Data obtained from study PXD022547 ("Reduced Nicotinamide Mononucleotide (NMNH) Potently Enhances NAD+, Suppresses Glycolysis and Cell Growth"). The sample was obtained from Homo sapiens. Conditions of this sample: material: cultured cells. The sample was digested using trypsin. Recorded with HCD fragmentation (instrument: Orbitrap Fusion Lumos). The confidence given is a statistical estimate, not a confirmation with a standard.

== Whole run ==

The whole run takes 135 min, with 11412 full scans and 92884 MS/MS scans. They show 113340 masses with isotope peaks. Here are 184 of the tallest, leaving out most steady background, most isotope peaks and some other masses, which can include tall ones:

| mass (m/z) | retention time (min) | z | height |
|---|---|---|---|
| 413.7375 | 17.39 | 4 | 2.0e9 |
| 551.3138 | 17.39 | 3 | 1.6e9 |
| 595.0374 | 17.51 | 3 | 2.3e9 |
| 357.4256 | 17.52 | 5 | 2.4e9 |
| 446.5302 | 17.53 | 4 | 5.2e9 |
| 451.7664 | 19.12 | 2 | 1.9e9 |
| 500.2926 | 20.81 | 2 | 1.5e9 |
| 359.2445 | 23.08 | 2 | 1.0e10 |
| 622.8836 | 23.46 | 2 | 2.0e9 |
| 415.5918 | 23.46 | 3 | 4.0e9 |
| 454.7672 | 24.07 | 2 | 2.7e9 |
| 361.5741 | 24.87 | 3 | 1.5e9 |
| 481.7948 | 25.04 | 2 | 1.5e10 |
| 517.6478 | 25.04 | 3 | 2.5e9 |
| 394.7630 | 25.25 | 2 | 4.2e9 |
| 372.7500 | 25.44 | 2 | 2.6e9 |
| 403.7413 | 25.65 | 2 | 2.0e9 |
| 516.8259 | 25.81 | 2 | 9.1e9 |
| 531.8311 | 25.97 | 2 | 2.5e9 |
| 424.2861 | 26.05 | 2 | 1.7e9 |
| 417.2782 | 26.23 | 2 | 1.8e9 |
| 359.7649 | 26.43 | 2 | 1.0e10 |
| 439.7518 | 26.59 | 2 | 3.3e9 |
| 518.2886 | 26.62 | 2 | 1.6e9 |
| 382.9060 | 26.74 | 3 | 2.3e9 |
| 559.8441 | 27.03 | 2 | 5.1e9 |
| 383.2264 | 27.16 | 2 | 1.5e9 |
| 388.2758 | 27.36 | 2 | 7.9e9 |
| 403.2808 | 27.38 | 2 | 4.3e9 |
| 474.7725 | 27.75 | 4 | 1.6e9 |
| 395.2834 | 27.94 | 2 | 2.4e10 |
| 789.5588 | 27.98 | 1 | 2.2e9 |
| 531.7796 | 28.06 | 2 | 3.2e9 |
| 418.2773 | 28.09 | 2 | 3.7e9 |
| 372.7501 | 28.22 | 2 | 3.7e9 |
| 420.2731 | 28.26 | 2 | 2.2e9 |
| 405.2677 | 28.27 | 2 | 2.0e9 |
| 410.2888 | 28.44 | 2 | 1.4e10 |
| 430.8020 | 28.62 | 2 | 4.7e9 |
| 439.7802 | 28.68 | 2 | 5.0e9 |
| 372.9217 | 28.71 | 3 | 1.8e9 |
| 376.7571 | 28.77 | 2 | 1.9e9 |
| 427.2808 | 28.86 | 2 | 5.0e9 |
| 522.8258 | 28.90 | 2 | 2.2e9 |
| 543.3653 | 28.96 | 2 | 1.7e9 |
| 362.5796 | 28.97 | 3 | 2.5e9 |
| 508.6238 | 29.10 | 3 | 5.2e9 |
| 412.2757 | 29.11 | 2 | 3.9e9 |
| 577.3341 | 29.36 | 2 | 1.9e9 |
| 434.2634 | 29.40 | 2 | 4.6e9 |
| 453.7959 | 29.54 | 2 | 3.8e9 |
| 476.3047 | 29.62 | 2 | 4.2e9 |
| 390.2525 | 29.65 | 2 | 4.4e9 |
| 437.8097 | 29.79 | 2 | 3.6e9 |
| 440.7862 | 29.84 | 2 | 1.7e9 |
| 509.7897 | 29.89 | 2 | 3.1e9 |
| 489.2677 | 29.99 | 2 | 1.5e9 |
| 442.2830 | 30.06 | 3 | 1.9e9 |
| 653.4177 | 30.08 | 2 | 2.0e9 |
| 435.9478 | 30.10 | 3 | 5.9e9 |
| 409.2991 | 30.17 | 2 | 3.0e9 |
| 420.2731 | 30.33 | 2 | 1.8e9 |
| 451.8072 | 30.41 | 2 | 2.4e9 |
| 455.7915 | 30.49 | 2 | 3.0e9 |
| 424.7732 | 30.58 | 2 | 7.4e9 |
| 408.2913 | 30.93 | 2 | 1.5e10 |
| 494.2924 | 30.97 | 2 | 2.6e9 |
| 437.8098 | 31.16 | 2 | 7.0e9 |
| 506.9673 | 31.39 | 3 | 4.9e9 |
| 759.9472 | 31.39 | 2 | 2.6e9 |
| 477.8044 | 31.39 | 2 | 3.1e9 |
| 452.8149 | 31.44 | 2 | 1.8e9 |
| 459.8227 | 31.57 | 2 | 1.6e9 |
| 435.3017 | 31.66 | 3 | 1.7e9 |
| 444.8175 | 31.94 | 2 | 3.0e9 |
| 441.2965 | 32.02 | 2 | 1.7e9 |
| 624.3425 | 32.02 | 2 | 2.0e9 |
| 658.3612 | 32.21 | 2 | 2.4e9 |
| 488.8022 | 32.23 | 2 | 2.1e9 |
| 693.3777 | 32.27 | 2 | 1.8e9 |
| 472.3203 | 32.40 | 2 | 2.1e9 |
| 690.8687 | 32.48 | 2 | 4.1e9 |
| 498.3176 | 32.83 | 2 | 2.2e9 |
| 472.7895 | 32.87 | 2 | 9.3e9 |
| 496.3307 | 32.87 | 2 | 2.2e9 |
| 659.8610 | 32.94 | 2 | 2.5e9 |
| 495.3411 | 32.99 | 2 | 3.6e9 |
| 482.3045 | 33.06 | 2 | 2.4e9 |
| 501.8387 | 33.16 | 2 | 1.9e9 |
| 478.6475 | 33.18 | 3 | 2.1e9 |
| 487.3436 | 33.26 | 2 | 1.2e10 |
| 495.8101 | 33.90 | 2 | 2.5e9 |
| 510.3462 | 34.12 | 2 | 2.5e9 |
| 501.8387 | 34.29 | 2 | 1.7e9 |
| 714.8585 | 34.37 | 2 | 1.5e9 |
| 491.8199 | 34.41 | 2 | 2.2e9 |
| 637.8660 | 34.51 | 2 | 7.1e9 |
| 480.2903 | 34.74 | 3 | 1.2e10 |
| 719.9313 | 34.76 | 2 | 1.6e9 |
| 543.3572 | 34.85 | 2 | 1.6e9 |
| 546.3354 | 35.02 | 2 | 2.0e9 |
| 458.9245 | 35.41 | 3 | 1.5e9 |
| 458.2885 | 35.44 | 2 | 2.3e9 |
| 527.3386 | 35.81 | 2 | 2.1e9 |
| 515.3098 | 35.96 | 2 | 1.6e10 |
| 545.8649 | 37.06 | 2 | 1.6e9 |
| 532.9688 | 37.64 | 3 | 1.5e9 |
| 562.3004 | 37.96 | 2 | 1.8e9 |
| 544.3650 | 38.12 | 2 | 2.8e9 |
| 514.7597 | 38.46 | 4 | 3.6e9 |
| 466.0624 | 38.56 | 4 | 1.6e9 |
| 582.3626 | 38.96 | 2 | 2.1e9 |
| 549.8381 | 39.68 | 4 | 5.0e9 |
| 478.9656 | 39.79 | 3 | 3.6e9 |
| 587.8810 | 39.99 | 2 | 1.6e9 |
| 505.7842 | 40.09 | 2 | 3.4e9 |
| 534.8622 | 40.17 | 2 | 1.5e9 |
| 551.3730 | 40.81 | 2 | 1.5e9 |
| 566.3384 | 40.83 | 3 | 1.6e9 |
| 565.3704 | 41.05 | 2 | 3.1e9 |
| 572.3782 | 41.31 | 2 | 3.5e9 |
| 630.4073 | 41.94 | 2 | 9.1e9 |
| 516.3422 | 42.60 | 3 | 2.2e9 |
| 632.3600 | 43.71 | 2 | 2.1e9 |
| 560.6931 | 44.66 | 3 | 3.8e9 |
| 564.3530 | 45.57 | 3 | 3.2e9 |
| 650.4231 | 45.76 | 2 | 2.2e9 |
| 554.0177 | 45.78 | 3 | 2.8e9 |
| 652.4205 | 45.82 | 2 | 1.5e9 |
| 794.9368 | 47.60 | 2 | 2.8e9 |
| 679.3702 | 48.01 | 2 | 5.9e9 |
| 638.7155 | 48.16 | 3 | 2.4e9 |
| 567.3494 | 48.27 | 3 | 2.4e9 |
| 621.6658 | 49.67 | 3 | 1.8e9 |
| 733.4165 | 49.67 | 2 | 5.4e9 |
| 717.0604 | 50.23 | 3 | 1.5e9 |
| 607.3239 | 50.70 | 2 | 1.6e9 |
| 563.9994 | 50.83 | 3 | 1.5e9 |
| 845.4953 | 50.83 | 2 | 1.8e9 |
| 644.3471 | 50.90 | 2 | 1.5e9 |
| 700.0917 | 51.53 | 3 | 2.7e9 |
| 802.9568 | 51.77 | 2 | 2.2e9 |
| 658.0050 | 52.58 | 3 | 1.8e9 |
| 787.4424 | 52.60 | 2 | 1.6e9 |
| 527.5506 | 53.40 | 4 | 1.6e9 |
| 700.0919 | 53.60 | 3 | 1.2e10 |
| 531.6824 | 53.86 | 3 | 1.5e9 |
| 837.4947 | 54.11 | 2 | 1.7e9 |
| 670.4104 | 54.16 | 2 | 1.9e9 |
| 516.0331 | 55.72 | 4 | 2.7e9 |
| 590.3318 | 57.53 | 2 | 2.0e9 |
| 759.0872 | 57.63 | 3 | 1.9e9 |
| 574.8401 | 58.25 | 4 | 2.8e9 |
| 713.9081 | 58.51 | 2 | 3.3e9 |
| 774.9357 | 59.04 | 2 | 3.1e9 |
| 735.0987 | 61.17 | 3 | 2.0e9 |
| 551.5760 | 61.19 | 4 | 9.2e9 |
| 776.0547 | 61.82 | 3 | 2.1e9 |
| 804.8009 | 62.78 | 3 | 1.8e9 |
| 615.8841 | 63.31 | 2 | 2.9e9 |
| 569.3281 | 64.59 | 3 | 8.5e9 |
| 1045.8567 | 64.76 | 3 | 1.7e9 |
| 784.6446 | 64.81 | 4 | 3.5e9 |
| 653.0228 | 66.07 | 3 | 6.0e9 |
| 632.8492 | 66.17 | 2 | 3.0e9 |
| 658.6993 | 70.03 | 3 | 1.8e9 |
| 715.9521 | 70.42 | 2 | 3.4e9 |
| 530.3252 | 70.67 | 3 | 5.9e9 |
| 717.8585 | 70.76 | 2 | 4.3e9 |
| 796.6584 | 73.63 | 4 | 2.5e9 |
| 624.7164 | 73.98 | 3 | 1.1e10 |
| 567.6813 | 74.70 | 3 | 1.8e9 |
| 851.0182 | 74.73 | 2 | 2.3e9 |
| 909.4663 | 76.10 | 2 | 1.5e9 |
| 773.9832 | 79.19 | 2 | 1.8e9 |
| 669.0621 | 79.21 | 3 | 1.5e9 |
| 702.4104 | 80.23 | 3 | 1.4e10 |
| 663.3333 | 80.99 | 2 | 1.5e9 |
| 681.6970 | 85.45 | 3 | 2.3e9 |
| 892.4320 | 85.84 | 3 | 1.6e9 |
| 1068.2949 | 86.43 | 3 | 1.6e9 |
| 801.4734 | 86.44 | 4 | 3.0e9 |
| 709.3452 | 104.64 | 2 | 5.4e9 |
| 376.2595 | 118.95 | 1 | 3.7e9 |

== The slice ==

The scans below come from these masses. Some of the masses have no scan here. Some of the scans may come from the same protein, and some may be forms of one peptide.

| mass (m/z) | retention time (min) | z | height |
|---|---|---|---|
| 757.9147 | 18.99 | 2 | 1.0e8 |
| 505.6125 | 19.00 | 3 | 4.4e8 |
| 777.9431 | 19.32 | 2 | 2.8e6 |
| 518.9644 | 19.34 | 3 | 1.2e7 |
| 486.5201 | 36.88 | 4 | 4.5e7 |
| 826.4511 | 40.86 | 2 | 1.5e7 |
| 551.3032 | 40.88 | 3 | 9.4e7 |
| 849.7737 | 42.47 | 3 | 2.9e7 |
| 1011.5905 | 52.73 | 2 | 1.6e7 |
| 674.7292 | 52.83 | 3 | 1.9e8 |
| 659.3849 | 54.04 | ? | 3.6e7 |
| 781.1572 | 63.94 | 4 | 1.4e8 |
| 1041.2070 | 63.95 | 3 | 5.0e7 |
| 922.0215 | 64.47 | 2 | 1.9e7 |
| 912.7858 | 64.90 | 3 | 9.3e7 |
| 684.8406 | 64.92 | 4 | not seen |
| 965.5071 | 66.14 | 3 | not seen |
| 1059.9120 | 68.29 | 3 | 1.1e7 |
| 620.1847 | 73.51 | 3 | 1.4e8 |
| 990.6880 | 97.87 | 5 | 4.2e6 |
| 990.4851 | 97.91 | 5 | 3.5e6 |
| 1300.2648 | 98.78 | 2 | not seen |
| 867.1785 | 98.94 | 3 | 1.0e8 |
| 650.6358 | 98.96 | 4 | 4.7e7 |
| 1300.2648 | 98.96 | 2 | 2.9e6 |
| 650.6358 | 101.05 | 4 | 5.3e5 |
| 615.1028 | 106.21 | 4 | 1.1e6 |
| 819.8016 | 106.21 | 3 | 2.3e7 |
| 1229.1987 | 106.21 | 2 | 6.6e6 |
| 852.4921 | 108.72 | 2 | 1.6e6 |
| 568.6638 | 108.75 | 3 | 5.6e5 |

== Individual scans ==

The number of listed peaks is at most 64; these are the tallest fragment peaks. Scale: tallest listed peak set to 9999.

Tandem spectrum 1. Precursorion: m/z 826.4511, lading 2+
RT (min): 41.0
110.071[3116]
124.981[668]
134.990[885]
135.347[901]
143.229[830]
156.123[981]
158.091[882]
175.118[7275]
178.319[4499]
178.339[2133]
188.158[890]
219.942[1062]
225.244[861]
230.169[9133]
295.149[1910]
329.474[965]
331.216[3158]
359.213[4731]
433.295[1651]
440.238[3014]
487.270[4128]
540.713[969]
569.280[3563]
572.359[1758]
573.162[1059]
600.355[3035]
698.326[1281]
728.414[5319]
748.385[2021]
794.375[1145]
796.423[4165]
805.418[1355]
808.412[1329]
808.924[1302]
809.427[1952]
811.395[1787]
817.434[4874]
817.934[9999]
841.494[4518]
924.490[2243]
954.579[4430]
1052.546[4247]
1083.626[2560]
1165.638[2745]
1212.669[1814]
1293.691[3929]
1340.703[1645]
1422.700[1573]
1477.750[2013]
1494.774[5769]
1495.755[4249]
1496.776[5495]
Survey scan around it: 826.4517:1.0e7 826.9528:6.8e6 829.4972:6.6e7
First choice: [TMT6plex]-EQLQLLEEQHR
Certainty: confident
Next best: none in contention
From: Plectin (PLEC, Q15149)
Assignments: 110.071: Imm-H; 158.091: y(1)-NH3; 175.118: y(1); 230.169: tag ion; 295.149: y(2)-NH3; 331.216: a(1); 359.213: b(1); 440.238: y(3); 487.270: b(2); 569.280: y(4); 572.359: a(3); 600.355: b(3); 698.326: y(5); 728.414: b(4); 794.375: y(6)-NH3; 811.395: y(6); 817.934: precursor-NH3++; 841.494: b(5); 924.490: y(7); 954.579: b(6); 1052.546: y(8); 1083.626: b(7); 1165.638: y(9); 1212.669: b(8); 1293.691: y(10)

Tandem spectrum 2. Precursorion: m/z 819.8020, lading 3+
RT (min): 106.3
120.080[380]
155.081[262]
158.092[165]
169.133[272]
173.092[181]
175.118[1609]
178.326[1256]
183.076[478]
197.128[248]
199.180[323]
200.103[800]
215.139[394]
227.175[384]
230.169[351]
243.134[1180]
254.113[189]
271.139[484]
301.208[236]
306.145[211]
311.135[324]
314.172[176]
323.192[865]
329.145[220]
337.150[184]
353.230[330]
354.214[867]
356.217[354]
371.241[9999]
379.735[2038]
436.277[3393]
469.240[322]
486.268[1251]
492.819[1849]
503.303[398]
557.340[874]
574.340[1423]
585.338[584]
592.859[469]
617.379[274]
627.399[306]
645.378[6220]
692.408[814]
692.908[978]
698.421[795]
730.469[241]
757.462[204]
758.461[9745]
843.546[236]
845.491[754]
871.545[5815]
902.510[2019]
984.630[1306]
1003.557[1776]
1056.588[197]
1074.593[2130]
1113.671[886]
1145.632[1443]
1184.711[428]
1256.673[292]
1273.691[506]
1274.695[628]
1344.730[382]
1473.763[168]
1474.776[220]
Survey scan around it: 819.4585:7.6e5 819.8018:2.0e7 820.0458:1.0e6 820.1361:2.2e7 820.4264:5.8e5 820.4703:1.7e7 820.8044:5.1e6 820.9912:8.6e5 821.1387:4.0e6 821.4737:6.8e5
First choice: [TMT6plex]-ATTAALLLEAQAATGFLVDPVR
Certainty: confident
Next best: none in contention
From: Plectin (PLEC, Q15149)
Assignments: 120.080: Imm-F; 155.081: int(TA-H2O); 158.092: y(1)-NH3; 169.133: int(PV-CO); 173.092: int(TA); 175.118: y(1); 197.128: int(PV); 199.180: int(LL-CO); 200.103: int(AQ); 215.139: int(LE-CO); 227.175: int(LL); 230.169: tag ion; 243.134: int(LE); 271.139: int(AQA); 301.208: b(1); 306.145: int(TGF); 311.135: int(EAQ-H2O); 314.172: int(LEA); 329.145: int(EAQ); 353.230: y(3)-H2O; 354.214: y(3)-NH3; 356.217: int(LLE); 371.241: y(3); 469.240: y(4)-NH3; 486.268: y(4); 503.303: b(3); 574.340: b(4); 585.338: y(5); 617.379: a(5); 645.378: b(5); 698.421: y(6); 730.469: a(6); 758.461: b(6); 843.546: a(7); 845.491: y(7); 871.545: b(7); 902.510: y(8); 984.630: b(8); 1003.557: y(9); 1056.588: y(10)-H2O; 1074.593: y(10); 1113.671: b(9); 1145.632: y(11); 1184.711: b(10); 1256.673: y(12)-NH3; 1273.691: y(12); 1274.695: y(12) M+1; 1344.730: y(13); 1473.763: y(14); 1474.776: y(14) M+1

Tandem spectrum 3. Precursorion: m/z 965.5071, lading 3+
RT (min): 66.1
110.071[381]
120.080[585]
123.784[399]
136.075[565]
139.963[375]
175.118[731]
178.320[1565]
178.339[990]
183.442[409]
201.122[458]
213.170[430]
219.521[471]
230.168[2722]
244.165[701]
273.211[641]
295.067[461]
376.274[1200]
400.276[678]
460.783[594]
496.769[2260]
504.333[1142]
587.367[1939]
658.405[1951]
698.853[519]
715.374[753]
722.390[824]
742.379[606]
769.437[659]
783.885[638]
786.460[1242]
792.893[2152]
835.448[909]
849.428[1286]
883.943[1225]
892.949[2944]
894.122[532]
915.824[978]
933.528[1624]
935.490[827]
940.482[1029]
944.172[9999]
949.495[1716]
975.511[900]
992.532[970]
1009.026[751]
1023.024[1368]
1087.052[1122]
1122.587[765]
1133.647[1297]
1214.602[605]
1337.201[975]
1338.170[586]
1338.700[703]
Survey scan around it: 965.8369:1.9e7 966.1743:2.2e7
First choice: [TMT6plex]-AVTGYRDPYSGSTISLFQAM[Oxidation]QK[TMT6plex]
Certainty: confident
Next best: none in contention
From: Plectin (PLEC, Q15149)
Assignments: 120.080: Imm-F; 136.075: Imm-Y; 230.168: tag ion; 273.211: a(1); 376.274: y(1); 400.276: b(2); 496.769: b(7)++; 504.333: y(2); 587.367: y(3)-CH4SO; 658.405: y(4)-CH4SO; 698.853: b(11)++; 783.885: b(13)-H2O++; 786.460: y(5)-CH4SO; 792.893: b(13)++; 849.428: b(14)++; 883.943: b(15)-H2O++; 892.949: b(15)++; 933.528: y(6)-CH4SO; 940.482: b(16)-H2O++; 944.172: precursor-CH4SO+++; 949.495: b(16)++; 975.511: b(7)-NH3; 992.532: b(7); 1023.024: b(17)++; 1087.052: b(18)++; 1133.647: y(8)-CH4SO

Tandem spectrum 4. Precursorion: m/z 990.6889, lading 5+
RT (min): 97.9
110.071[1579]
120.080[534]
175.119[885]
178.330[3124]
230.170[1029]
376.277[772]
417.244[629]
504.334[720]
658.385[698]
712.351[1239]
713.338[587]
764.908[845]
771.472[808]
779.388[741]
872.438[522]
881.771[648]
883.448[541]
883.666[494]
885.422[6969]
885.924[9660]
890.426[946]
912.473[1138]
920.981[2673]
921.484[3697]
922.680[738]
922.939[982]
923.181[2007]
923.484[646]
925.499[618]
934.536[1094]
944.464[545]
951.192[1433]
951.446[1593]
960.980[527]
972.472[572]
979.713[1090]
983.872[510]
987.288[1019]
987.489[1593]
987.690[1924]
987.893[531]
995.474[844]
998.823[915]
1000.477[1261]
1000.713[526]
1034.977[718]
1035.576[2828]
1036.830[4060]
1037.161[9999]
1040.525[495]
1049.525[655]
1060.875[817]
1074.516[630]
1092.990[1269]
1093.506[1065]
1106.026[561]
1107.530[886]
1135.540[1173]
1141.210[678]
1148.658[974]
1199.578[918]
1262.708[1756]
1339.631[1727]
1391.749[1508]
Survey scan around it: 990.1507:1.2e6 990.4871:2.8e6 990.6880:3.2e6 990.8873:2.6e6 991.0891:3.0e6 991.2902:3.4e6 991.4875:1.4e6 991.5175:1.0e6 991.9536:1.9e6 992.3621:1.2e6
First choice: [TMT6plex]-GYFDEEMNRVLADPSDDTK[TMT6plex]GFFDPNTHENLTYLQLLER selected as M+1
Certainty: fairly confident
Next best: none in contention
From: Plectin (PLEC, Q15149)
Assignments: 110.071: Imm-H; 120.080: Imm-F; 175.119: y(1); 230.170: tag ion; 417.244: y(3); 658.385: y(5); 712.351: b(4); 764.908: y(12)++; 771.472: y(6); 885.422: b(13)++; 885.924: b(13)++ M+1; 912.473: y(15)-NH3++; 920.981: y(15)++; 921.484: y(15)++ M+1; 934.536: y(7); 1034.977: b(16)++; 1035.576: y(8); 1036.830: b(23)+++; 1037.161: b(23)+++ M+1; 1148.658: y(9); 1262.708: y(10); 1391.749: y(11)

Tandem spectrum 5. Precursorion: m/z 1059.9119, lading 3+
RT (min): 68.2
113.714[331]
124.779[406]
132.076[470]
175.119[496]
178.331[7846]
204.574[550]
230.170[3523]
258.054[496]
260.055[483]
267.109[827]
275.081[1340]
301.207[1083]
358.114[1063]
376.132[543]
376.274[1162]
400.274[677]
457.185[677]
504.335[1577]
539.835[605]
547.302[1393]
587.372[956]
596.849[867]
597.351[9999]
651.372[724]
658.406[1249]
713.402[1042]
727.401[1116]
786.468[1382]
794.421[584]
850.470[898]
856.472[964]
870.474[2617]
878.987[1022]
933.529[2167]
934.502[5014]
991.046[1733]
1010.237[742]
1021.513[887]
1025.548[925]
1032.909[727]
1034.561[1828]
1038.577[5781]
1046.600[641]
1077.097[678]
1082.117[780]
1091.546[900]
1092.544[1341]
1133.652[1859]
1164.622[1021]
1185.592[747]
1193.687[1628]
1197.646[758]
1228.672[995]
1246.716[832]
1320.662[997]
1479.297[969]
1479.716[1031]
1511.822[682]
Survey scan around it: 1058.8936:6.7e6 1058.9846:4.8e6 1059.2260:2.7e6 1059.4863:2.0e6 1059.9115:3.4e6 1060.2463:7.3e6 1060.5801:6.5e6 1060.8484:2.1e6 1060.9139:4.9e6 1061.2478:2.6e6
First choice: [TMT6plex]-AVTGYK[TMT6plex]DPYTGQQISLFQAM[Oxidation]QK[TMT6plex]
Certainty: confident
Next best: none in contention
From: Plectin (PLEC, Q15149)
Assignments: 230.170: tag ion; 301.207: b(1); 376.274: y(1); 400.274: b(2); 504.335: y(2); 539.835: b(6)++; 547.302: y(7)-NH3++; 587.372: y(3)-CH4SO; 597.351: b(7)++; 651.372: y(3); 658.406: y(4)-CH4SO; 727.401: b(9)++; 786.468: y(5)-CH4SO; 850.470: y(5); 870.474: b(12)++; 934.502: b(13)++; 991.046: b(14)++; 1025.548: b(15)-H2O++; 1034.561: b(15)++; 1038.577: precursor-CH4SO+++; 1133.652: y(8)-CH4SO; 1164.622: b(17)++; 1193.687: b(7); 1197.646: y(8); 1228.672: b(18)++

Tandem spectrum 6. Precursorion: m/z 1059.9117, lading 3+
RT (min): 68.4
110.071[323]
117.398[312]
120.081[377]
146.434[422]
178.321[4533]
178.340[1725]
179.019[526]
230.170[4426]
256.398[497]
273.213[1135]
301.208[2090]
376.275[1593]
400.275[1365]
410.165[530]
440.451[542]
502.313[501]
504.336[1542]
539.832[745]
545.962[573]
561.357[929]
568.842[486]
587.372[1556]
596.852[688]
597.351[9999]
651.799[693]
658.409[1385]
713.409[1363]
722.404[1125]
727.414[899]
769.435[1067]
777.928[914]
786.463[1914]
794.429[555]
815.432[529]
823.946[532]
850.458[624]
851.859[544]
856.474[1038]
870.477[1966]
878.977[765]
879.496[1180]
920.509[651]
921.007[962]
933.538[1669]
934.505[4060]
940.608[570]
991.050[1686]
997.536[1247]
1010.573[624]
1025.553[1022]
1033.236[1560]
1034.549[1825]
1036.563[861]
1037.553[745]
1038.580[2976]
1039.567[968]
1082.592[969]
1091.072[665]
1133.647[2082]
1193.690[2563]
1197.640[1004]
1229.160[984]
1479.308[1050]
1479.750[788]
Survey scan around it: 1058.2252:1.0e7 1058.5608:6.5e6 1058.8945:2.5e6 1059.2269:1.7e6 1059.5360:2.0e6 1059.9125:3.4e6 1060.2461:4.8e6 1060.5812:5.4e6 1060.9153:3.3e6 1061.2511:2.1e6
Same precursor as scan 5 and at about the same time. Recurring here: scan 5's b(12)++, b(13)++, b(14)++, b(15)++, y(1), y(2), y(5) and y(8).
First choice: [TMT6plex]-AVTGYK[TMT6plex]DPYTGQQISLFQAM[Oxidation]QK[TMT6plex]
Certainty: confident
Next best: none in contention
From: Plectin (PLEC, Q15149)
Assignments: 120.081: Imm-F; 230.170: tag ion; 273.213: a(1); 301.208: b(1); 376.275: y(1); 400.275: b(2); 504.336: y(2); 539.832: b(6)++; 587.372: y(3)-CH4SO; 597.351: b(7)++; 658.409: y(4)-CH4SO; 722.404: y(4); 727.414: b(9)++; 777.928: b(10)++; 786.463: y(5)-CH4SO; 850.458: y(5); 870.477: b(12)++; 933.538: y(6)-CH4SO; 934.505: b(13)++; 991.050: b(14)++; 997.536: y(6); 1025.553: b(15)-H2O++; 1034.549: b(15)++; 1038.580: precursor-CH4SO+++; 1082.592: b(16)-NH3++; 1133.647: y(8)-CH4SO; 1193.690: b(7); 1197.640: y(8); 1229.160: y(17)++

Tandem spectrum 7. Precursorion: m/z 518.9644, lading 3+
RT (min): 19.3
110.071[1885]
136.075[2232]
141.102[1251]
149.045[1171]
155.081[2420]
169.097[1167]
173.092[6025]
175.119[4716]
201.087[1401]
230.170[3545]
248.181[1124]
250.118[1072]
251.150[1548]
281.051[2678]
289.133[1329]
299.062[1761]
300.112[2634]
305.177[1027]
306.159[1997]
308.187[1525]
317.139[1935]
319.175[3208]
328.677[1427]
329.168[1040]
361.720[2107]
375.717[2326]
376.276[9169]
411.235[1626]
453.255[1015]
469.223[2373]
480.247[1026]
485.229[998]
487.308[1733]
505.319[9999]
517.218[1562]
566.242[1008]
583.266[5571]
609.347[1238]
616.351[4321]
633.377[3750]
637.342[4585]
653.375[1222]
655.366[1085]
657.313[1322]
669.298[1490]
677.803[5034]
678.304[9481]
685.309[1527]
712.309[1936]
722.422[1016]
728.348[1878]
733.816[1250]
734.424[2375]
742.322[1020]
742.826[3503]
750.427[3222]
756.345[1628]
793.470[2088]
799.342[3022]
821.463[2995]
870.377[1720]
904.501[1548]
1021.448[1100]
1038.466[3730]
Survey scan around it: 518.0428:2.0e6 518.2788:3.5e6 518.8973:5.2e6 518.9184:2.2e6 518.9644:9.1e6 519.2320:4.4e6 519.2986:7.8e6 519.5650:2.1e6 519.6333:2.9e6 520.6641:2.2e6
First choice: LHRTELATQEK[TMT6plex]
Certainty: confident
Next best: none in contention
From: Plectin (PLEC, Q15149)
Assignments: 110.071: Imm-H; 230.170: tag ion; 251.150: b(2); 308.187: y(3)-H2O++; 319.175: b(5)++; 375.717: b(6)++; 376.276: y(1); 411.235: b(7)++; 487.308: y(2)-H2O; 505.319: y(2); 609.347: a(5); 616.351: y(3)-NH3; 633.377: y(3); 637.342: b(5); 734.424: y(4); 750.427: b(6); 793.470: a(7); 821.463: b(7); 904.501: b(8)-H2O

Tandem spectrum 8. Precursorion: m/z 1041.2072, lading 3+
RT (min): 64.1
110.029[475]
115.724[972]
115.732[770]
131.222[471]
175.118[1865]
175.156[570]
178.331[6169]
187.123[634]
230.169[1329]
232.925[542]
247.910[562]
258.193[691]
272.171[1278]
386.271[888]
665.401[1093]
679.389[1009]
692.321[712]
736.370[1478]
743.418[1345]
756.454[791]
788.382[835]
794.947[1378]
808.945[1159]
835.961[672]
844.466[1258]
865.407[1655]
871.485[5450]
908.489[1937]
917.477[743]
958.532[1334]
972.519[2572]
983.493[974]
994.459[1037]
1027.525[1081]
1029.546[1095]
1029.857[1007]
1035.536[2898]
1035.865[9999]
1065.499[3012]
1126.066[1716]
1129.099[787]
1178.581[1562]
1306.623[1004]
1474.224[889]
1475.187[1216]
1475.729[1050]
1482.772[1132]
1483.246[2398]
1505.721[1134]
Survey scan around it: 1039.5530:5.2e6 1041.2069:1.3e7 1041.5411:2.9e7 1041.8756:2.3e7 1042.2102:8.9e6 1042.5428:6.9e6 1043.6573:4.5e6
First choice: [TMT6plex]-RLQEDK[TMT6plex]EQMAQQLAEETQGFQR
Certainty: confident
Next best: none in contention
From: Plectin (PLEC, Q15149)
Assignments: 175.118: y(1); 230.169: tag ion; 386.271: b(1); 679.389: b(7)++; 736.370: y(6); 743.418: b(8)++; 756.454: b(4); 808.945: b(9)++; 835.961: b(10)-NH3++; 844.466: b(10)++; 865.407: y(7); 871.485: b(5); 908.489: b(11)++; 972.519: b(12)++; 994.459: y(8); 1035.536: precursor-NH3+++; 1035.865: precursor-NH3+++ M+1; 1065.499: y(9); 1126.066: y(17)++; 1129.099: b(15)++; 1178.581: y(10); 1306.623: y(11); 1474.224: b(21)++; 1505.721: y(13)

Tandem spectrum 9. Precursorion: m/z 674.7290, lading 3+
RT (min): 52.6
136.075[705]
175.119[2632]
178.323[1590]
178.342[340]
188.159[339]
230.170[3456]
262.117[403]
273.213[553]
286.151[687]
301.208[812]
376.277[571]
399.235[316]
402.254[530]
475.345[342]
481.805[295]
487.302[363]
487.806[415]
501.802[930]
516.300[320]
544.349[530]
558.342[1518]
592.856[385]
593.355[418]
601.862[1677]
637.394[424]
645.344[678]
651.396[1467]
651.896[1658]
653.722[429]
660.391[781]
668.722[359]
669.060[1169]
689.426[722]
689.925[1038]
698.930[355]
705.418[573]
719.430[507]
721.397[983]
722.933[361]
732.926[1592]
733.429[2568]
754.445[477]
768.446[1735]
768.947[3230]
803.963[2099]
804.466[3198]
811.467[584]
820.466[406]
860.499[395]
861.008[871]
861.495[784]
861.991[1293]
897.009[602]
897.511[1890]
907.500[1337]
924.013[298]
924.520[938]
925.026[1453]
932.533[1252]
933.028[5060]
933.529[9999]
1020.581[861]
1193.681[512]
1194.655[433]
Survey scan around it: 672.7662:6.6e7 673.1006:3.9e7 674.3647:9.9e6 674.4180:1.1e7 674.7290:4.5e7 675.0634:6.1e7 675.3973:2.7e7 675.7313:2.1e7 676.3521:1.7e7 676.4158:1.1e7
First choice: [TMT6plex]-ATNEK[TMT6plex]LSVYAALQR
Certainty: confident
Next best: none in contention
From: Plectin (PLEC, Q15149)
Assignments: 136.075: Imm-Y; 175.119: y(1); 230.170: tag ion; 273.213: a(1); 286.151: y(2)-NH3; 301.208: b(1); 399.235: y(3)-NH3; 402.254: b(2); 487.302: y(4); 501.802: b(5)++; 516.300: b(3); 558.342: y(5); 592.856: b(7)-H2O++; 593.355: b(7)-NH3++; 601.862: b(7)++; 645.344: b(4); 651.396: b(8)++; 651.896: b(8)++ M+1; 668.722: precursor-H2O+++; 669.060: precursor-NH3+++; 689.426: y(10)++; 689.925: y(10)++ M+1; 721.397: y(6); 732.926: b(9)++; 733.429: b(9)++ M+1; 768.446: b(10)++; 803.963: b(11)++; 804.466: b(11)++ M+1; 820.466: y(7); 860.499: b(12)++; 861.495: y(13)++; 861.991: y(13)++ M+1; 907.500: y(8); 924.520: b(13)++; 925.026: b(13)++ M+1; 1020.581: y(9)

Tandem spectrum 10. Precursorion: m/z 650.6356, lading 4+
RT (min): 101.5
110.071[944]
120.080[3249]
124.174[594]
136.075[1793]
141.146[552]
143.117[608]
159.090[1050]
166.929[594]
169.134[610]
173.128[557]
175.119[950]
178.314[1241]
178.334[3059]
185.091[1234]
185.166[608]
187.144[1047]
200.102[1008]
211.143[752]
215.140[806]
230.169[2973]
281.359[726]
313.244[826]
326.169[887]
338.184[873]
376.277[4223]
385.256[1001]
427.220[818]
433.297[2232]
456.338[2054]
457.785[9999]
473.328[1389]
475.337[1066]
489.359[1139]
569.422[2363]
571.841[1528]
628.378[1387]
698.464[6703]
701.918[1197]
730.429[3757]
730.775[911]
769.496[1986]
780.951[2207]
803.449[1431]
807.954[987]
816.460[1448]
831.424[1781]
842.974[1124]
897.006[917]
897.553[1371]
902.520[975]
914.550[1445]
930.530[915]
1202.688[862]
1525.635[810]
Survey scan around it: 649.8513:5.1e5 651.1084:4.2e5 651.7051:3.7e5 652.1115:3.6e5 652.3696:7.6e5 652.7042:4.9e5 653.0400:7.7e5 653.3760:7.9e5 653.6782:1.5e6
First choice: [TMT6plex]-LLLEAQAATGFLLDPVK[TMT6plex]GER
Certainty: confident
Next best: none in contention
From: Plectin (PLEC, Q15149)
Assignments: 120.080: Imm-F; 175.119: y(1); 200.102: int(AQ); 230.169: tag ion; 326.169: int(LDP); 456.338: b(2); 457.785: y(6)++; 569.422: b(3); 571.841: y(8)++; 628.378: y(9)++; 698.464: b(4); 701.918: y(10)++; 730.429: y(11)++; 769.496: b(5); 780.951: y(12)++; 807.954: y(13)-NH3++; 816.460: y(13)++; 842.974: y(14)-H2O++; 897.553: b(6); 914.550: y(6)

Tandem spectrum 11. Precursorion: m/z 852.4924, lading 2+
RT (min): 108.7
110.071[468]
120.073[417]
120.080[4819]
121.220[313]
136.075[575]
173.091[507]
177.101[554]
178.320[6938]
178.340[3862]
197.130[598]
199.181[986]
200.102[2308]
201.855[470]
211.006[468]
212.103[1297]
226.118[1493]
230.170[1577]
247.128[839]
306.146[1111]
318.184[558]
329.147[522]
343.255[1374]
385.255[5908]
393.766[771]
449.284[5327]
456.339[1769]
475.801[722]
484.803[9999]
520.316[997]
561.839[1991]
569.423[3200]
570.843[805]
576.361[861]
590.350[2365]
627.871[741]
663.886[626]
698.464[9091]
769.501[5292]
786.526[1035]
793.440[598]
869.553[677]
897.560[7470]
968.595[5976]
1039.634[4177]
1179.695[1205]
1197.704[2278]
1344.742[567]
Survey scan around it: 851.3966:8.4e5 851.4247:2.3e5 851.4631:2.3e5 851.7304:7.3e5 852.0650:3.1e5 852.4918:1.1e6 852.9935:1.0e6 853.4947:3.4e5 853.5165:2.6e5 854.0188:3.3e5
First choice: [TMT6plex]-LLLEAQAATGFLLD
Certainty: tentative
Next best: [TMT6plex]-ILLEAQAATGFIID - tentative
From: Plectin (PLEC, Q15149) (or a close relative)
Assignments for the leading candidate: 120.080: Imm-F; 173.091: int(AT); 200.102: int(AQ); 230.170: tag ion; 247.128: y(2); 306.146: int(TGF); 329.147: int(EAQ); 343.255: b(1); 456.339: b(2); 569.423: b(3); 698.464: b(4); 769.501: b(5); 897.560: b(6); 968.595: b(7); 1039.634: b(8); 1179.695: b(10)-H2O; 1197.704: b(10)

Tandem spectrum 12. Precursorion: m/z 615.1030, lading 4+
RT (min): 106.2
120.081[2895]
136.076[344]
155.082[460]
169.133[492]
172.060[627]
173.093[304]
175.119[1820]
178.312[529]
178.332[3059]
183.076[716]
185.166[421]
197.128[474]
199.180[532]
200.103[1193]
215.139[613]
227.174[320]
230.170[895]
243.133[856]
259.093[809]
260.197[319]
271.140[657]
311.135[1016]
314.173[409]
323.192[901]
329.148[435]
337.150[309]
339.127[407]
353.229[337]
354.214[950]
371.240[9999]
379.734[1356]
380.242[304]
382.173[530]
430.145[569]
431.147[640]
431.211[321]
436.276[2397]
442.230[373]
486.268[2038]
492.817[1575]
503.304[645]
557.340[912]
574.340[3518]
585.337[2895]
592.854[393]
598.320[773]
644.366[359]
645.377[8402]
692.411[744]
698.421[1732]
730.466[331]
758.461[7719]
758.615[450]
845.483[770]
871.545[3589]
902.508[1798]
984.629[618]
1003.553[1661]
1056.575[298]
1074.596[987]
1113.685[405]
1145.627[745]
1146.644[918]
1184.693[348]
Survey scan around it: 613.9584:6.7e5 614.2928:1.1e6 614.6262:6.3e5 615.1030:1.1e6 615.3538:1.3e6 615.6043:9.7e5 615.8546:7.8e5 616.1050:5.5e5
The same neutral mass as scan 2, at another charge and at about the same time. Recurring here: that scan's y(4), y(5), y(6), y(7), y(8), y(9), y(10) and y(11).
First choice: [TMT6plex]-ATTAALLLEAQAATGFLVDPVR
Certainty: confident
Next best: none in contention
From: Plectin (PLEC, Q15149)
Assignments: 120.081: Imm-F; 155.082: int(TA-H2O); 169.133: int(PV-CO); 173.093: int(TA); 175.119: y(1); 197.128: int(PV); 199.180: int(LL-CO); 200.103: int(AQ); 215.139: int(LE-CO); 227.174: int(LL); 230.170: tag ion; 243.133: int(LE); 271.140: int(AQA); 311.135: int(EAQ-H2O); 314.173: int(LEA); 329.148: int(EAQ); 353.229: y(3)-H2O; 354.214: y(3)-NH3; 371.240: y(3); 442.230: int(LEAQ); 486.268: y(4); 503.304: b(3); 574.340: b(4); 585.337: y(5); 645.377: b(5); 698.421: y(6); 730.466: a(6); 758.461: b(6); 845.483: y(7); 871.545: b(7); 902.508: y(8); 984.629: b(8); 1003.553: y(9); 1056.575: y(10)-H2O; 1074.596: y(10); 1145.627: y(11)

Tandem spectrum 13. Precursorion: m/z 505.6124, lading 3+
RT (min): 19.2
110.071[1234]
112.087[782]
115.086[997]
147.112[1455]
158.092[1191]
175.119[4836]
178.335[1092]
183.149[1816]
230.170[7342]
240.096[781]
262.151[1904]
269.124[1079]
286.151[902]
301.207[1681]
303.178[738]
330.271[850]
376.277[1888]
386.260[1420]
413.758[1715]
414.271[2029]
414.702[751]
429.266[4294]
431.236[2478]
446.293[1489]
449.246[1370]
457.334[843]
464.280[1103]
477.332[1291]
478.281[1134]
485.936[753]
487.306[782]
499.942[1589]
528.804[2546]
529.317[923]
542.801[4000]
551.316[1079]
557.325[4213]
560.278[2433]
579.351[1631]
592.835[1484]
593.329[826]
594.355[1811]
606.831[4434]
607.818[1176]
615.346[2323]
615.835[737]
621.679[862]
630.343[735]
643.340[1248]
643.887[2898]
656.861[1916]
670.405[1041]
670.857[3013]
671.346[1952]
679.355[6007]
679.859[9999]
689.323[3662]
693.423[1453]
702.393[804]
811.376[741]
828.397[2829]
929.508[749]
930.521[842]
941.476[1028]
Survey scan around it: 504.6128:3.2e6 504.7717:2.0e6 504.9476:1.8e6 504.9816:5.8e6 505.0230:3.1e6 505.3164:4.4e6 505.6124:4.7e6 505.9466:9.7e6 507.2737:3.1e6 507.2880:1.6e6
First choice: [TMT6plex]-AQQLREEQQR
Certainty: confident
Next best: none in contention
From: Plectin (PLEC, Q15149)
Assignments: 112.087: Imm-R-NH3; 158.092: y(1)-NH3; 175.119: y(1); 230.170: tag ion; 286.151: y(2)-NH3; 301.207: b(1); 303.178: y(2); 413.758: b(5)++; 414.702: y(6)-NH3++; 429.266: b(2); 431.236: y(3); 478.281: b(6)++; 499.942: precursor-NH3+++; 542.801: b(7)++; 557.325: b(3); 560.278: y(4); 606.831: b(8)++; 607.818: y(9)++; 670.405: b(4); 670.857: b(9)++; 689.323: y(5); 828.397: y(6)-NH3; 941.476: y(7)-NH3

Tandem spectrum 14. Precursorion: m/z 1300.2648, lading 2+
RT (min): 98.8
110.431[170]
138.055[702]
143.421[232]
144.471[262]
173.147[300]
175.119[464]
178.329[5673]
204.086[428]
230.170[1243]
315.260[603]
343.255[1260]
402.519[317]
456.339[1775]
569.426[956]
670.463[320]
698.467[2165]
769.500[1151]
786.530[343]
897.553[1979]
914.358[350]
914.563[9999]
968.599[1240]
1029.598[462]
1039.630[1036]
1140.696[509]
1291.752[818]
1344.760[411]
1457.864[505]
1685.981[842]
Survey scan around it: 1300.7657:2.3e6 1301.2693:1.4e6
Same neutral mass as scan 10, in a different charge state, but 3 min earlier. The peaks in common include scan 10's b(2), b(3), b(4), b(5), b(6), y(1) and y(6).
First choice: [TMT6plex]-LLLEAQAATGFLLDPVK[TMT6plex]GER
Certainty: confident
Next best: none in contention
From: Plectin (PLEC, Q15149)
Assignments: 175.119: y(1); 230.170: tag ion; 315.260: a(1); 343.255: b(1); 456.339: b(2); 569.426: b(3); 698.467: b(4); 769.500: b(5); 897.553: b(6); 914.563: y(6); 968.599: b(7); 1029.598: y(7); 1039.630: b(8); 1140.696: b(9); 1291.752: precursor-NH3++; 1344.760: b(11); 1457.864: b(12); 1685.981: b(14)

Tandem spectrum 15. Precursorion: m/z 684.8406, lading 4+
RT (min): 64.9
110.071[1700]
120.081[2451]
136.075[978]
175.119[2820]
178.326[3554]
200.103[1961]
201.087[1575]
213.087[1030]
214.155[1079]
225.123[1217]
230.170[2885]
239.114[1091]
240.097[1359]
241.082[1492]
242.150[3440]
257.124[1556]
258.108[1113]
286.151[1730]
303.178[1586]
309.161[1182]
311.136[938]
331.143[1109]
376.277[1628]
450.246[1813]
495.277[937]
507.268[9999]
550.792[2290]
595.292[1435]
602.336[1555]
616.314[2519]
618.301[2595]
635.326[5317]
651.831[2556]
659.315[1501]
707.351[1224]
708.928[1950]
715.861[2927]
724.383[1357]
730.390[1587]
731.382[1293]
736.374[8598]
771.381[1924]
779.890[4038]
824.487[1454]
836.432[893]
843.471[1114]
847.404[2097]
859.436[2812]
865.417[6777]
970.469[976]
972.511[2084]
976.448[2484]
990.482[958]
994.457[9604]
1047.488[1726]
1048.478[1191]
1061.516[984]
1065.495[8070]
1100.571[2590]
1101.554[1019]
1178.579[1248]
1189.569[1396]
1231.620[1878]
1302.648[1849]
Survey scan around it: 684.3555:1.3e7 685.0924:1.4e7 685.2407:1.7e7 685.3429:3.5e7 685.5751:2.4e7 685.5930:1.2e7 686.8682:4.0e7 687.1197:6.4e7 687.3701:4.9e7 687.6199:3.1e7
Compared with scan 8, this peptide measures about 385.27 Da lighter. Shared peaks include that scan's y(1), y(6), y(7), y(8), y(9) and y(10). Shifted by that mass, divided by the ion's charge: scan 8's b(8)++ to 550.792 (b(7)++ here), b(9)++ to 616.314 (b(8)++ here), b(10)++ to 651.831 (b(9)++ here), b(11)++ to 715.861 (b(10)++ here), b(12)++ to 779.890 (b(11)++ here).
First choice: LQEDK[TMT6plex]EQMAQQLAEETQGFQR
Certainty: confident
Next best: none in contention
From: Plectin (PLEC, Q15149)
Assignments: 120.081: Imm-F; 175.119: y(1); 200.103: int(AQ); 201.087: int(AE); 214.155: a(2); 225.123: b(2)-NH3; 230.170: tag ion; 240.097: int(QE-H2O); 242.150: b(2); 257.124: int(QQ); 258.108: int(QE); 286.151: y(2)-NH3; 303.178: y(2); 331.143: int(QMA); 450.246: y(3); 507.268: y(4); 550.792: b(7)++; 602.336: int(EDK[TMT6plex]); 616.314: b(8)++; 618.301: y(5)-NH3; 635.326: y(5); 651.831: b(9)++; 707.351: b(10)-NH3++; 715.861: b(10)++; 730.390: int(QEDK[TMT6plex]); 736.374: y(6); 771.381: b(11)-NH3++; 779.890: b(11)++; 836.432: b(12)++; 843.471: b(5); 847.404: y(7)-H2O; 865.417: y(7); 972.511: b(6); 976.448: y(8)-H2O; 994.457: y(8); 1047.488: y(9)-H2O; 1048.478: y(9)-NH3; 1065.495: y(9); 1100.571: b(7); 1178.579: y(10); 1231.620: b(8); 1302.648: b(9)

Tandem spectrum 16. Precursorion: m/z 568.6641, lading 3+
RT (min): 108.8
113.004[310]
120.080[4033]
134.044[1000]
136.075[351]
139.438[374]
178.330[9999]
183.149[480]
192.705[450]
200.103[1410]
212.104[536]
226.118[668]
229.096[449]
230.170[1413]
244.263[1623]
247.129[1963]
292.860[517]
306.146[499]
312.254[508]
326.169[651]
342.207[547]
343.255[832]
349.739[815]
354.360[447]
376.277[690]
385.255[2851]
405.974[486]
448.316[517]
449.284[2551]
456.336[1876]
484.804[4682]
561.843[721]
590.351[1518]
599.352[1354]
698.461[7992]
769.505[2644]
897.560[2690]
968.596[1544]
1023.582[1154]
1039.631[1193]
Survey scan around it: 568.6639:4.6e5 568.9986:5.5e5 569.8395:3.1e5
First choice: [TMT6plex]-LLLEAQAATGFLLD
Certainty: tentative
Next best: [TMT6plex]-ILLEAQAATGFIID - tentative
From: Plectin (PLEC, Q15149) (or a close relative)
Assignments for the leading candidate: 120.080: Imm-F; 134.044: y(1); 200.103: int(AQ); 230.170: tag ion; 247.129: y(2); 306.146: int(TGF); 342.207: y(3)-H2O; 343.255: b(1); 456.336: b(2); 698.461: b(4); 769.505: b(5); 897.560: b(6); 968.596: b(7); 1039.631: b(8)

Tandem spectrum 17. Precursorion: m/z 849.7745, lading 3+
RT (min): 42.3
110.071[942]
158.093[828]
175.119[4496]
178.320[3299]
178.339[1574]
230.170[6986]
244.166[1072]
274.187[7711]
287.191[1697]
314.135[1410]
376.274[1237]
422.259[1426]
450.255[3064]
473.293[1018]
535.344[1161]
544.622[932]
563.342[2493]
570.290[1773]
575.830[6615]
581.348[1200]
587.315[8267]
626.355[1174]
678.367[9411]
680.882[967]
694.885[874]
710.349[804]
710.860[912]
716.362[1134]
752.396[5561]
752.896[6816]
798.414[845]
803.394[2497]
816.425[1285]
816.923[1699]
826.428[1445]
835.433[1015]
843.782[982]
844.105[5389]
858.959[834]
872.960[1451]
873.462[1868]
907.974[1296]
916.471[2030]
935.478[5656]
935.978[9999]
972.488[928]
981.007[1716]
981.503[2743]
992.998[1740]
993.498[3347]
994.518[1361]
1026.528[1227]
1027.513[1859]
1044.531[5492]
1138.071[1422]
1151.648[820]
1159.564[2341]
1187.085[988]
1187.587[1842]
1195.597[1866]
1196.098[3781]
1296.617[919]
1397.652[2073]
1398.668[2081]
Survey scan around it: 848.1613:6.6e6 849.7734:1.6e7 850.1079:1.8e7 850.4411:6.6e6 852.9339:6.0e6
First choice: [TMT6plex]-GYLN[Deamidated]K[TMT6plex]DTHDQLSEPSEVR
Certainty: confident
Next best: none in contention
From: Plectin (PLEC, Q15149)
Assignments: 110.071: Imm-H; 158.093: y(1)-NH3; 175.119: y(1); 230.170: tag ion; 274.187: y(2); 287.191: b(1); 314.135: int(SEP); 422.259: a(2); 450.255: b(2); 473.293: int(N[Deamidated]K[TMT6plex]); 535.344: a(3); 563.342: b(3); 570.290: y(5)-NH3; 575.830: b(6)++; 587.315: y(5); 626.355: b(7)++; 678.367: b(4); 694.885: b(8)++; 716.362: y(6); 752.396: b(9)++; 752.896: b(9)++ M+1; 803.394: y(7); 816.425: b(10)++; 816.923: b(10)++ M+1; 843.782: precursor-H2O+++; 844.105: precursor-NH3+++; 872.960: b(11)++; 873.462: b(11)++ M+1; 907.974: b(12)-NH3++; 916.471: y(8); 935.478: y(14)++; 935.978: y(14)++ M+1; 972.488: b(13)-NH3++; 981.007: b(13)++; 981.503: b(13)++ M+1; 992.998: y(15)++; 993.498: y(15)++ M+1; 1026.528: y(9)-H2O; 1027.513: y(9)-NH3; 1044.531: y(9); 1159.564: y(10); 1187.085: b(17)++; 1187.587: b(17)++ M+1; 1296.617: y(11); 1397.652: y(12)

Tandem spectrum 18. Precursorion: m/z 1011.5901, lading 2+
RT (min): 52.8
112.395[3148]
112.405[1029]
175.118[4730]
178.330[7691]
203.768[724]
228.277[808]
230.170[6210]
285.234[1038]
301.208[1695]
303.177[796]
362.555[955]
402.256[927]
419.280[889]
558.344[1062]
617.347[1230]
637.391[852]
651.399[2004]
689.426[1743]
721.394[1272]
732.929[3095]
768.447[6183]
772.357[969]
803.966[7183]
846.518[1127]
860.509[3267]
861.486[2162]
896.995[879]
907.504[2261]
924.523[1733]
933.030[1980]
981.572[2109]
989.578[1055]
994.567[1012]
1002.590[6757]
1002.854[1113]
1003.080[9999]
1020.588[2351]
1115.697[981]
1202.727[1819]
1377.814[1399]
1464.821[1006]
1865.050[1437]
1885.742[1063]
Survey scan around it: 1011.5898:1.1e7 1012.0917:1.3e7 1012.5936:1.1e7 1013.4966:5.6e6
The same neutral mass as scan 9, at another charge and at about the same time. The peaks in common include scan 9's b(13)++, y(1), y(5), y(6), y(8), y(9), y(10)++ and y(13)++.
First choice: [TMT6plex]-ATNEK[TMT6plex]LSVYAALQR
Certainty: confident
Next best: none in contention
From: Plectin (PLEC, Q15149)
Assignments: 175.118: y(1); 230.170: tag ion; 301.208: b(1); 303.177: y(2); 402.256: b(2); 558.344: y(5); 651.399: b(8)++; 689.426: y(10)++; 721.394: y(6); 732.929: b(9)++; 768.447: b(10)++; 803.966: b(11)++; 860.509: b(12)++; 861.486: y(13)++; 907.504: y(8); 924.523: b(13)++; 1002.590: b(5); 1003.080: precursor-NH3++; 1020.588: y(9); 1115.697: b(6); 1202.727: b(7); 1377.814: y(10); 1464.821: b(9)

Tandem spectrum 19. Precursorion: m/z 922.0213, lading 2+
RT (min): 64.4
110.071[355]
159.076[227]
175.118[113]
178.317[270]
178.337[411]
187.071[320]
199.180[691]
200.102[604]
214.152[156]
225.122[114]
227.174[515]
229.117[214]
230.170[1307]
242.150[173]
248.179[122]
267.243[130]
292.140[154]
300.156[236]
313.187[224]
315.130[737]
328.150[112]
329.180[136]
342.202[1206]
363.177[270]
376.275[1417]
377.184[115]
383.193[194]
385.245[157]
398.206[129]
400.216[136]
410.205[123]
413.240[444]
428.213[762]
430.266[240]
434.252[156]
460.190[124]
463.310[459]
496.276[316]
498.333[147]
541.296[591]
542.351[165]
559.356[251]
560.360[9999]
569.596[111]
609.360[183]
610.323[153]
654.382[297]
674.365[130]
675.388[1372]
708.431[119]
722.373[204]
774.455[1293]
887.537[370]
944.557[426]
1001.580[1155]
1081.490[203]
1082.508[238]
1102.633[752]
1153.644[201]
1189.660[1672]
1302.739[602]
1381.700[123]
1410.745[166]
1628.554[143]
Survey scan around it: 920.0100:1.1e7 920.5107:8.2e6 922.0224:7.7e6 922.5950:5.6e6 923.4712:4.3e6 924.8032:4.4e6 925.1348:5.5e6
First choice: LLDAQLSTGGIVDPSK[TMT6plex]
Certainty: confident
Next best: none in contention
From: Plectin (PLEC, Q15149)
Assignments: 159.076: int(TG); 187.071: int(DA); 199.180: a(2); 200.102: int(AQ); 227.174: b(2); 229.117: int(LD); 230.170: tag ion; 242.150: int(QL); 300.156: int(LDA); 313.187: int(AQL); 315.130: int(DAQ); 329.180: int(QLS); 342.202: b(3); 376.275: y(1); 385.245: a(4); 400.216: int(AQLS); 413.240: b(4); 428.213: int(LDAQ); 463.310: y(2); 541.296: b(5); 542.351: y(3)-H2O; 560.360: y(3); 654.382: b(6); 675.388: y(4); 774.455: y(5); 887.537: y(6); 944.557: y(7); 1001.580: y(8); 1102.633: y(9); 1189.660: y(10); 1302.739: y(11)

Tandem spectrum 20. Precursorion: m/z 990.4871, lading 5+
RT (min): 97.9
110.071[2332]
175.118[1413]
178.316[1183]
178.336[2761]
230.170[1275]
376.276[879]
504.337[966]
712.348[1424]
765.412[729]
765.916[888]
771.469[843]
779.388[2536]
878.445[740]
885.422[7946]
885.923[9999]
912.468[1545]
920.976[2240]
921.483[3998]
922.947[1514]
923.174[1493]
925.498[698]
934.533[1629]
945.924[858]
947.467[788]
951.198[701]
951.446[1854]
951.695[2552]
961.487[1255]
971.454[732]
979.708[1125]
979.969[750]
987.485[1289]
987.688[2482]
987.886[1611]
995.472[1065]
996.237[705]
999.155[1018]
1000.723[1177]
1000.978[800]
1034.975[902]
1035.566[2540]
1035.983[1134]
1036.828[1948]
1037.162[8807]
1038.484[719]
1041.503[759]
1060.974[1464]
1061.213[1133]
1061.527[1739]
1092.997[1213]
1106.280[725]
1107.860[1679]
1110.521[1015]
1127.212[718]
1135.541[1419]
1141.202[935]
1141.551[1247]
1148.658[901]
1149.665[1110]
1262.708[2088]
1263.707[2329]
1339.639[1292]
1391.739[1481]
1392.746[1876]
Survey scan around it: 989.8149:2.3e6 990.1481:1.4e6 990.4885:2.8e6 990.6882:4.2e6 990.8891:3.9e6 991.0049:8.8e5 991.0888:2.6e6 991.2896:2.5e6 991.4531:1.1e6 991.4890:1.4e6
First choice: [TMT6plex]-GYFDEEMNRVLADPSDDTK[TMT6plex]GFFDPNTHENLTYLQLLER
Certainty: fairly confident
Next best: none in contention
From: Plectin (PLEC, Q15149)
Assignments: 110.071: Imm-H; 175.118: y(1); 230.170: tag ion; 712.348: b(4); 771.469: y(6); 885.422: b(13)++; 885.923: b(13)++ M+1; 912.468: y(15)-NH3++; 920.976: y(15)++; 921.483: y(15)++ M+1; 934.533: y(7); 1034.975: b(16)++; 1036.828: b(23)+++; 1148.658: y(9); 1149.665: y(9) M+1; 1262.708: y(10); 1263.707: y(10) M+1; 1391.739: y(11); 1392.746: y(11) M+1

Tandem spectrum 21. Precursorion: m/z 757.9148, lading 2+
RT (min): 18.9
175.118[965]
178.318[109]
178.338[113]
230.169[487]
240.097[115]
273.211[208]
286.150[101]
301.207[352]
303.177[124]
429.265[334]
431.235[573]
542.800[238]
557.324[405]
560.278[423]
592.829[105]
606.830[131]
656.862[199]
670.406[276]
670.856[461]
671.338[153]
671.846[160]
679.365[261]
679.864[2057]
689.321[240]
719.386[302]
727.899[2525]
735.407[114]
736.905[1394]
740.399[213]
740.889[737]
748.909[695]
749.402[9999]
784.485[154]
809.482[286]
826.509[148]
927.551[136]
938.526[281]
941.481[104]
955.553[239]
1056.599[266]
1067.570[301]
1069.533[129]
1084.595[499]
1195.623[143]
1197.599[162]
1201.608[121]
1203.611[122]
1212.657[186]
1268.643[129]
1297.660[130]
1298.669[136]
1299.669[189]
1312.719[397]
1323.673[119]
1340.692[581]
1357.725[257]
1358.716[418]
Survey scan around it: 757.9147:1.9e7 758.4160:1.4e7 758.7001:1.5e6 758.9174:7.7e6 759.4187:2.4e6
Same neutral mass as scan 13, at another charge and at about the same time. The peaks in common include scan 13's b(7)++, b(8)++, b(9)++, y(1), y(2), y(3), y(4) and y(5).
First choice: [TMT6plex]-AQQLREEQQR
Certainty: confident
Next best: none in contention
From: Plectin (PLEC, Q15149)
Assignments: 175.118: y(1); 230.169: tag ion; 273.211: a(1); 286.150: y(2)-NH3; 301.207: b(1); 303.177: y(2); 429.265: b(2); 431.235: y(3); 542.800: b(7)++; 557.324: b(3); 560.278: y(4); 606.830: b(8)++; 670.406: b(4); 670.856: b(9)++; 689.321: y(5); 748.909: precursor-H2O++; 749.402: precursor-NH3++; 809.482: b(5)-NH3; 826.509: b(5); 927.551: a(6); 938.526: b(6)-NH3; 941.481: y(7)-NH3; 955.553: b(6); 1056.599: a(7); 1067.570: b(7)-NH3; 1069.533: y(8)-NH3; 1084.595: b(7); 1195.623: b(8)-NH3; 1197.599: y(9)-NH3; 1212.657: b(8); 1323.673: b(9)-NH3

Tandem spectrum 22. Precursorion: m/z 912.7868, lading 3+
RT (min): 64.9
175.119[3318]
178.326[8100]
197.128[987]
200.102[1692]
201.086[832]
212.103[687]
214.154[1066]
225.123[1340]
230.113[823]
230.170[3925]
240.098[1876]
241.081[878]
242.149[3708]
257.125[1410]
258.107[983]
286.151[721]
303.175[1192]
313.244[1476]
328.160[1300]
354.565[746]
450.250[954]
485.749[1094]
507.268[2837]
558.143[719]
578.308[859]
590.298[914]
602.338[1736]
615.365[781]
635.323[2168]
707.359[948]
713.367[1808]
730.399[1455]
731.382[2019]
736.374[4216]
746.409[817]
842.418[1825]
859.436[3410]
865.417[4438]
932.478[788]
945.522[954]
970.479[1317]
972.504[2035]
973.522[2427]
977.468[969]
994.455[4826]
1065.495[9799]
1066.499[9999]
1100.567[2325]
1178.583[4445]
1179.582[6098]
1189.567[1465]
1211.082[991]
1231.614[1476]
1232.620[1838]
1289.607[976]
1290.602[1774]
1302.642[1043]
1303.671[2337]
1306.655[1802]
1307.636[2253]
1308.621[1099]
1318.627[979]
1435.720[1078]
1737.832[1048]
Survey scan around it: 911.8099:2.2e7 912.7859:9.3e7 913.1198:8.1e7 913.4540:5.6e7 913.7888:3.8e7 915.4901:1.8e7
Same neutral mass as scan 15, in a different charge state and at about the same time. Shared peaks include that scan's y(3), y(4), y(5), y(6), y(7), y(8), y(9) and y(10).
First choice: LQEDK[TMT6plex]EQMAQQLAEETQGFQR
Certainty: confident
Next best: none in contention
From: Plectin (PLEC, Q15149)
Assignments: 175.119: y(1); 200.102: int(AQ); 201.086: int(AE); 212.103: int(TQ-H2O); 214.154: a(2); 225.123: b(2)-NH3; 230.113: int(TQ); 230.170: tag ion; 240.098: int(QE-H2O); 242.149: b(2); 257.125: int(QQ); 258.107: int(QE); 286.151: y(2)-NH3; 303.175: y(2); 328.160: int(AQQ); 450.250: y(3); 507.268: y(4); 602.338: int(EDK[TMT6plex]); 615.365: int(K[TMT6plex]EQ); 635.323: y(5); 707.359: b(10)-NH3++; 736.374: y(6); 746.409: int(K[TMT6plex]EQM); 865.417: y(7); 972.504: b(6); 994.455: y(8); 1065.495: y(9); 1066.499: y(9) M+1; 1100.567: b(7); 1178.583: y(10); 1179.582: y(10) M+1; 1231.614: b(8); 1232.620: b(8) M+1; 1289.607: y(11)-NH3; 1302.642: b(9); 1306.655: y(11)

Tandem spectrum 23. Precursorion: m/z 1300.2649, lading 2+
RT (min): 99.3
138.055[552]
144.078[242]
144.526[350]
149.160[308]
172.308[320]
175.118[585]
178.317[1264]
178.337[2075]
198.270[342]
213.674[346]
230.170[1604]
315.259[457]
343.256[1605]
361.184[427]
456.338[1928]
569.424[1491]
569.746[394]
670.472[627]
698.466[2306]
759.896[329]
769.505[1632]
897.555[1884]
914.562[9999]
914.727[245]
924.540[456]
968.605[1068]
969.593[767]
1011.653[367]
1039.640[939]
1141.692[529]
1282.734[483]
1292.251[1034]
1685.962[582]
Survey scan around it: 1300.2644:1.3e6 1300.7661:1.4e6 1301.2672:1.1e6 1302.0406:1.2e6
Same precursor as scan 14 and at about the same time. Recurring here: scan 14's b(4), b(5), b(6), b(7), b(8), b(14), y(1) and y(6).
First choice: [TMT6plex]-LLLEAQAATGFLLDPVK[TMT6plex]GER
Certainty: confident
Next best: none in contention
From: Plectin (PLEC, Q15149)
Assignments: 175.118: y(1); 230.170: tag ion; 315.259: a(1); 343.256: b(1); 361.184: y(3); 456.338: b(2); 569.424: b(3); 670.472: a(4); 698.466: b(4); 769.505: b(5); 897.555: b(6); 914.562: y(6); 968.605: b(7); 1039.640: b(8); 1685.962: b(14)

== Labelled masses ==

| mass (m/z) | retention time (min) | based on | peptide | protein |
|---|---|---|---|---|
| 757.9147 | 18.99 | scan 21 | [TMT6plex]-AQQLREEQQR | PLEC |
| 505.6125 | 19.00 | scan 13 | [TMT6plex]-AQQLREEQQR | PLEC |
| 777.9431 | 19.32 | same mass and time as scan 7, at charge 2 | LHRTELATQEK[TMT6plex] | PLEC |
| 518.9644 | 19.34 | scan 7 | LHRTELATQEK[TMT6plex] | PLEC |
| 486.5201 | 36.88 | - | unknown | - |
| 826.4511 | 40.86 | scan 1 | [TMT6plex]-EQLQLLEEQHR | PLEC |
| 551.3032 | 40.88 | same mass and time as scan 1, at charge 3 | [TMT6plex]-EQLQLLEEQHR | PLEC |
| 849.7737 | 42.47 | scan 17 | [TMT6plex]-GYLN[Deamidated]K[TMT6plex]DTHDQLSEPSEVR | PLEC |
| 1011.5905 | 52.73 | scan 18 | [TMT6plex]-ATNEK[TMT6plex]LSVYAALQR | PLEC |
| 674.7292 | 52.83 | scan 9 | [TMT6plex]-ATNEK[TMT6plex]LSVYAALQR | PLEC |
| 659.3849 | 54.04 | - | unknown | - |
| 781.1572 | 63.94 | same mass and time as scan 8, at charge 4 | [TMT6plex]-RLQEDK[TMT6plex]EQMAQQLAEETQGFQR | PLEC |
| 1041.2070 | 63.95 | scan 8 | [TMT6plex]-RLQEDK[TMT6plex]EQMAQQLAEETQGFQR | PLEC |
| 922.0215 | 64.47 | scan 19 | LLDAQLSTGGIVDPSK[TMT6plex] | PLEC |
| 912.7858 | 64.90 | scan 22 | LQEDK[TMT6plex]EQMAQQLAEETQGFQR | PLEC |
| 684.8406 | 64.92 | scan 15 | LQEDK[TMT6plex]EQMAQQLAEETQGFQR | PLEC |
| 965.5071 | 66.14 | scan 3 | [TMT6plex]-AVTGYRDPYSGSTISLFQAM[Oxidation]QK[TMT6plex] | PLEC |
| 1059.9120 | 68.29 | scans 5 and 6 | [TMT6plex]-AVTGYK[TMT6plex]DPYTGQQISLFQAM[Oxidation]QK[TMT6plex] | PLEC |
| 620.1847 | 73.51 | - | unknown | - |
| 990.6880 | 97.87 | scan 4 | [TMT6plex]-GYFDEEMNRVLADPSDDTK[TMT6plex]GFFDPNTHENLTYLQLLER selected as M+1 | PLEC |
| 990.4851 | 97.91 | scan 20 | [TMT6plex]-GYFDEEMNRVLADPSDDTK[TMT6plex]GFFDPNTHENLTYLQLLER | PLEC |
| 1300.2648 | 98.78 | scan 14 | [TMT6plex]-LLLEAQAATGFLLDPVK[TMT6plex]GER | PLEC |
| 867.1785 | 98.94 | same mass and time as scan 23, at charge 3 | [TMT6plex]-LLLEAQAATGFLLDPVK[TMT6plex]GER | PLEC |
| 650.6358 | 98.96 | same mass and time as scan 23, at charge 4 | [TMT6plex]-LLLEAQAATGFLLDPVK[TMT6plex]GER | PLEC |
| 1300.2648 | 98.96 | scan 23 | [TMT6plex]-LLLEAQAATGFLLDPVK[TMT6plex]GER | PLEC |
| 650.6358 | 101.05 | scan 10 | [TMT6plex]-LLLEAQAATGFLLDPVK[TMT6plex]GER | PLEC |
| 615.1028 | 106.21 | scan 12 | [TMT6plex]-ATTAALLLEAQAATGFLVDPVR | PLEC |
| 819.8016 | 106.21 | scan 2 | [TMT6plex]-ATTAALLLEAQAATGFLVDPVR | PLEC |
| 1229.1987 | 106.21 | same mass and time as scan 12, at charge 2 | [TMT6plex]-ATTAALLLEAQAATGFLVDPVR | PLEC |
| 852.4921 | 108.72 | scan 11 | [TMT6plex]-LLLEAQAATGFLLD (I or L uncertain) | PLEC (or a close relative) |
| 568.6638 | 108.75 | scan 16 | [TMT6plex]-LLLEAQAATGFLLD (I or L uncertain) | PLEC (or a close relative) |

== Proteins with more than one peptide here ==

- Scans 1, 2, 3, 4, 5, 6, 7, 8, 9, 10, 11, 12, 13, 14, 15, 16, 17, 18, 19, 20, 21, 22 and 23: 14 peptides of Plectin (PLEC, Q15149). These scans cover residues 2482-2503, 2554-2564, 2664-2673, 2733-2743, 2842-2855, 2910-2931, 2970-3007, 3270-3285, 3519-3540, 3569-3590, 3859-3878 and 3964-3981 of its 4684 residues. 1 of the peptides could also come from a close relative.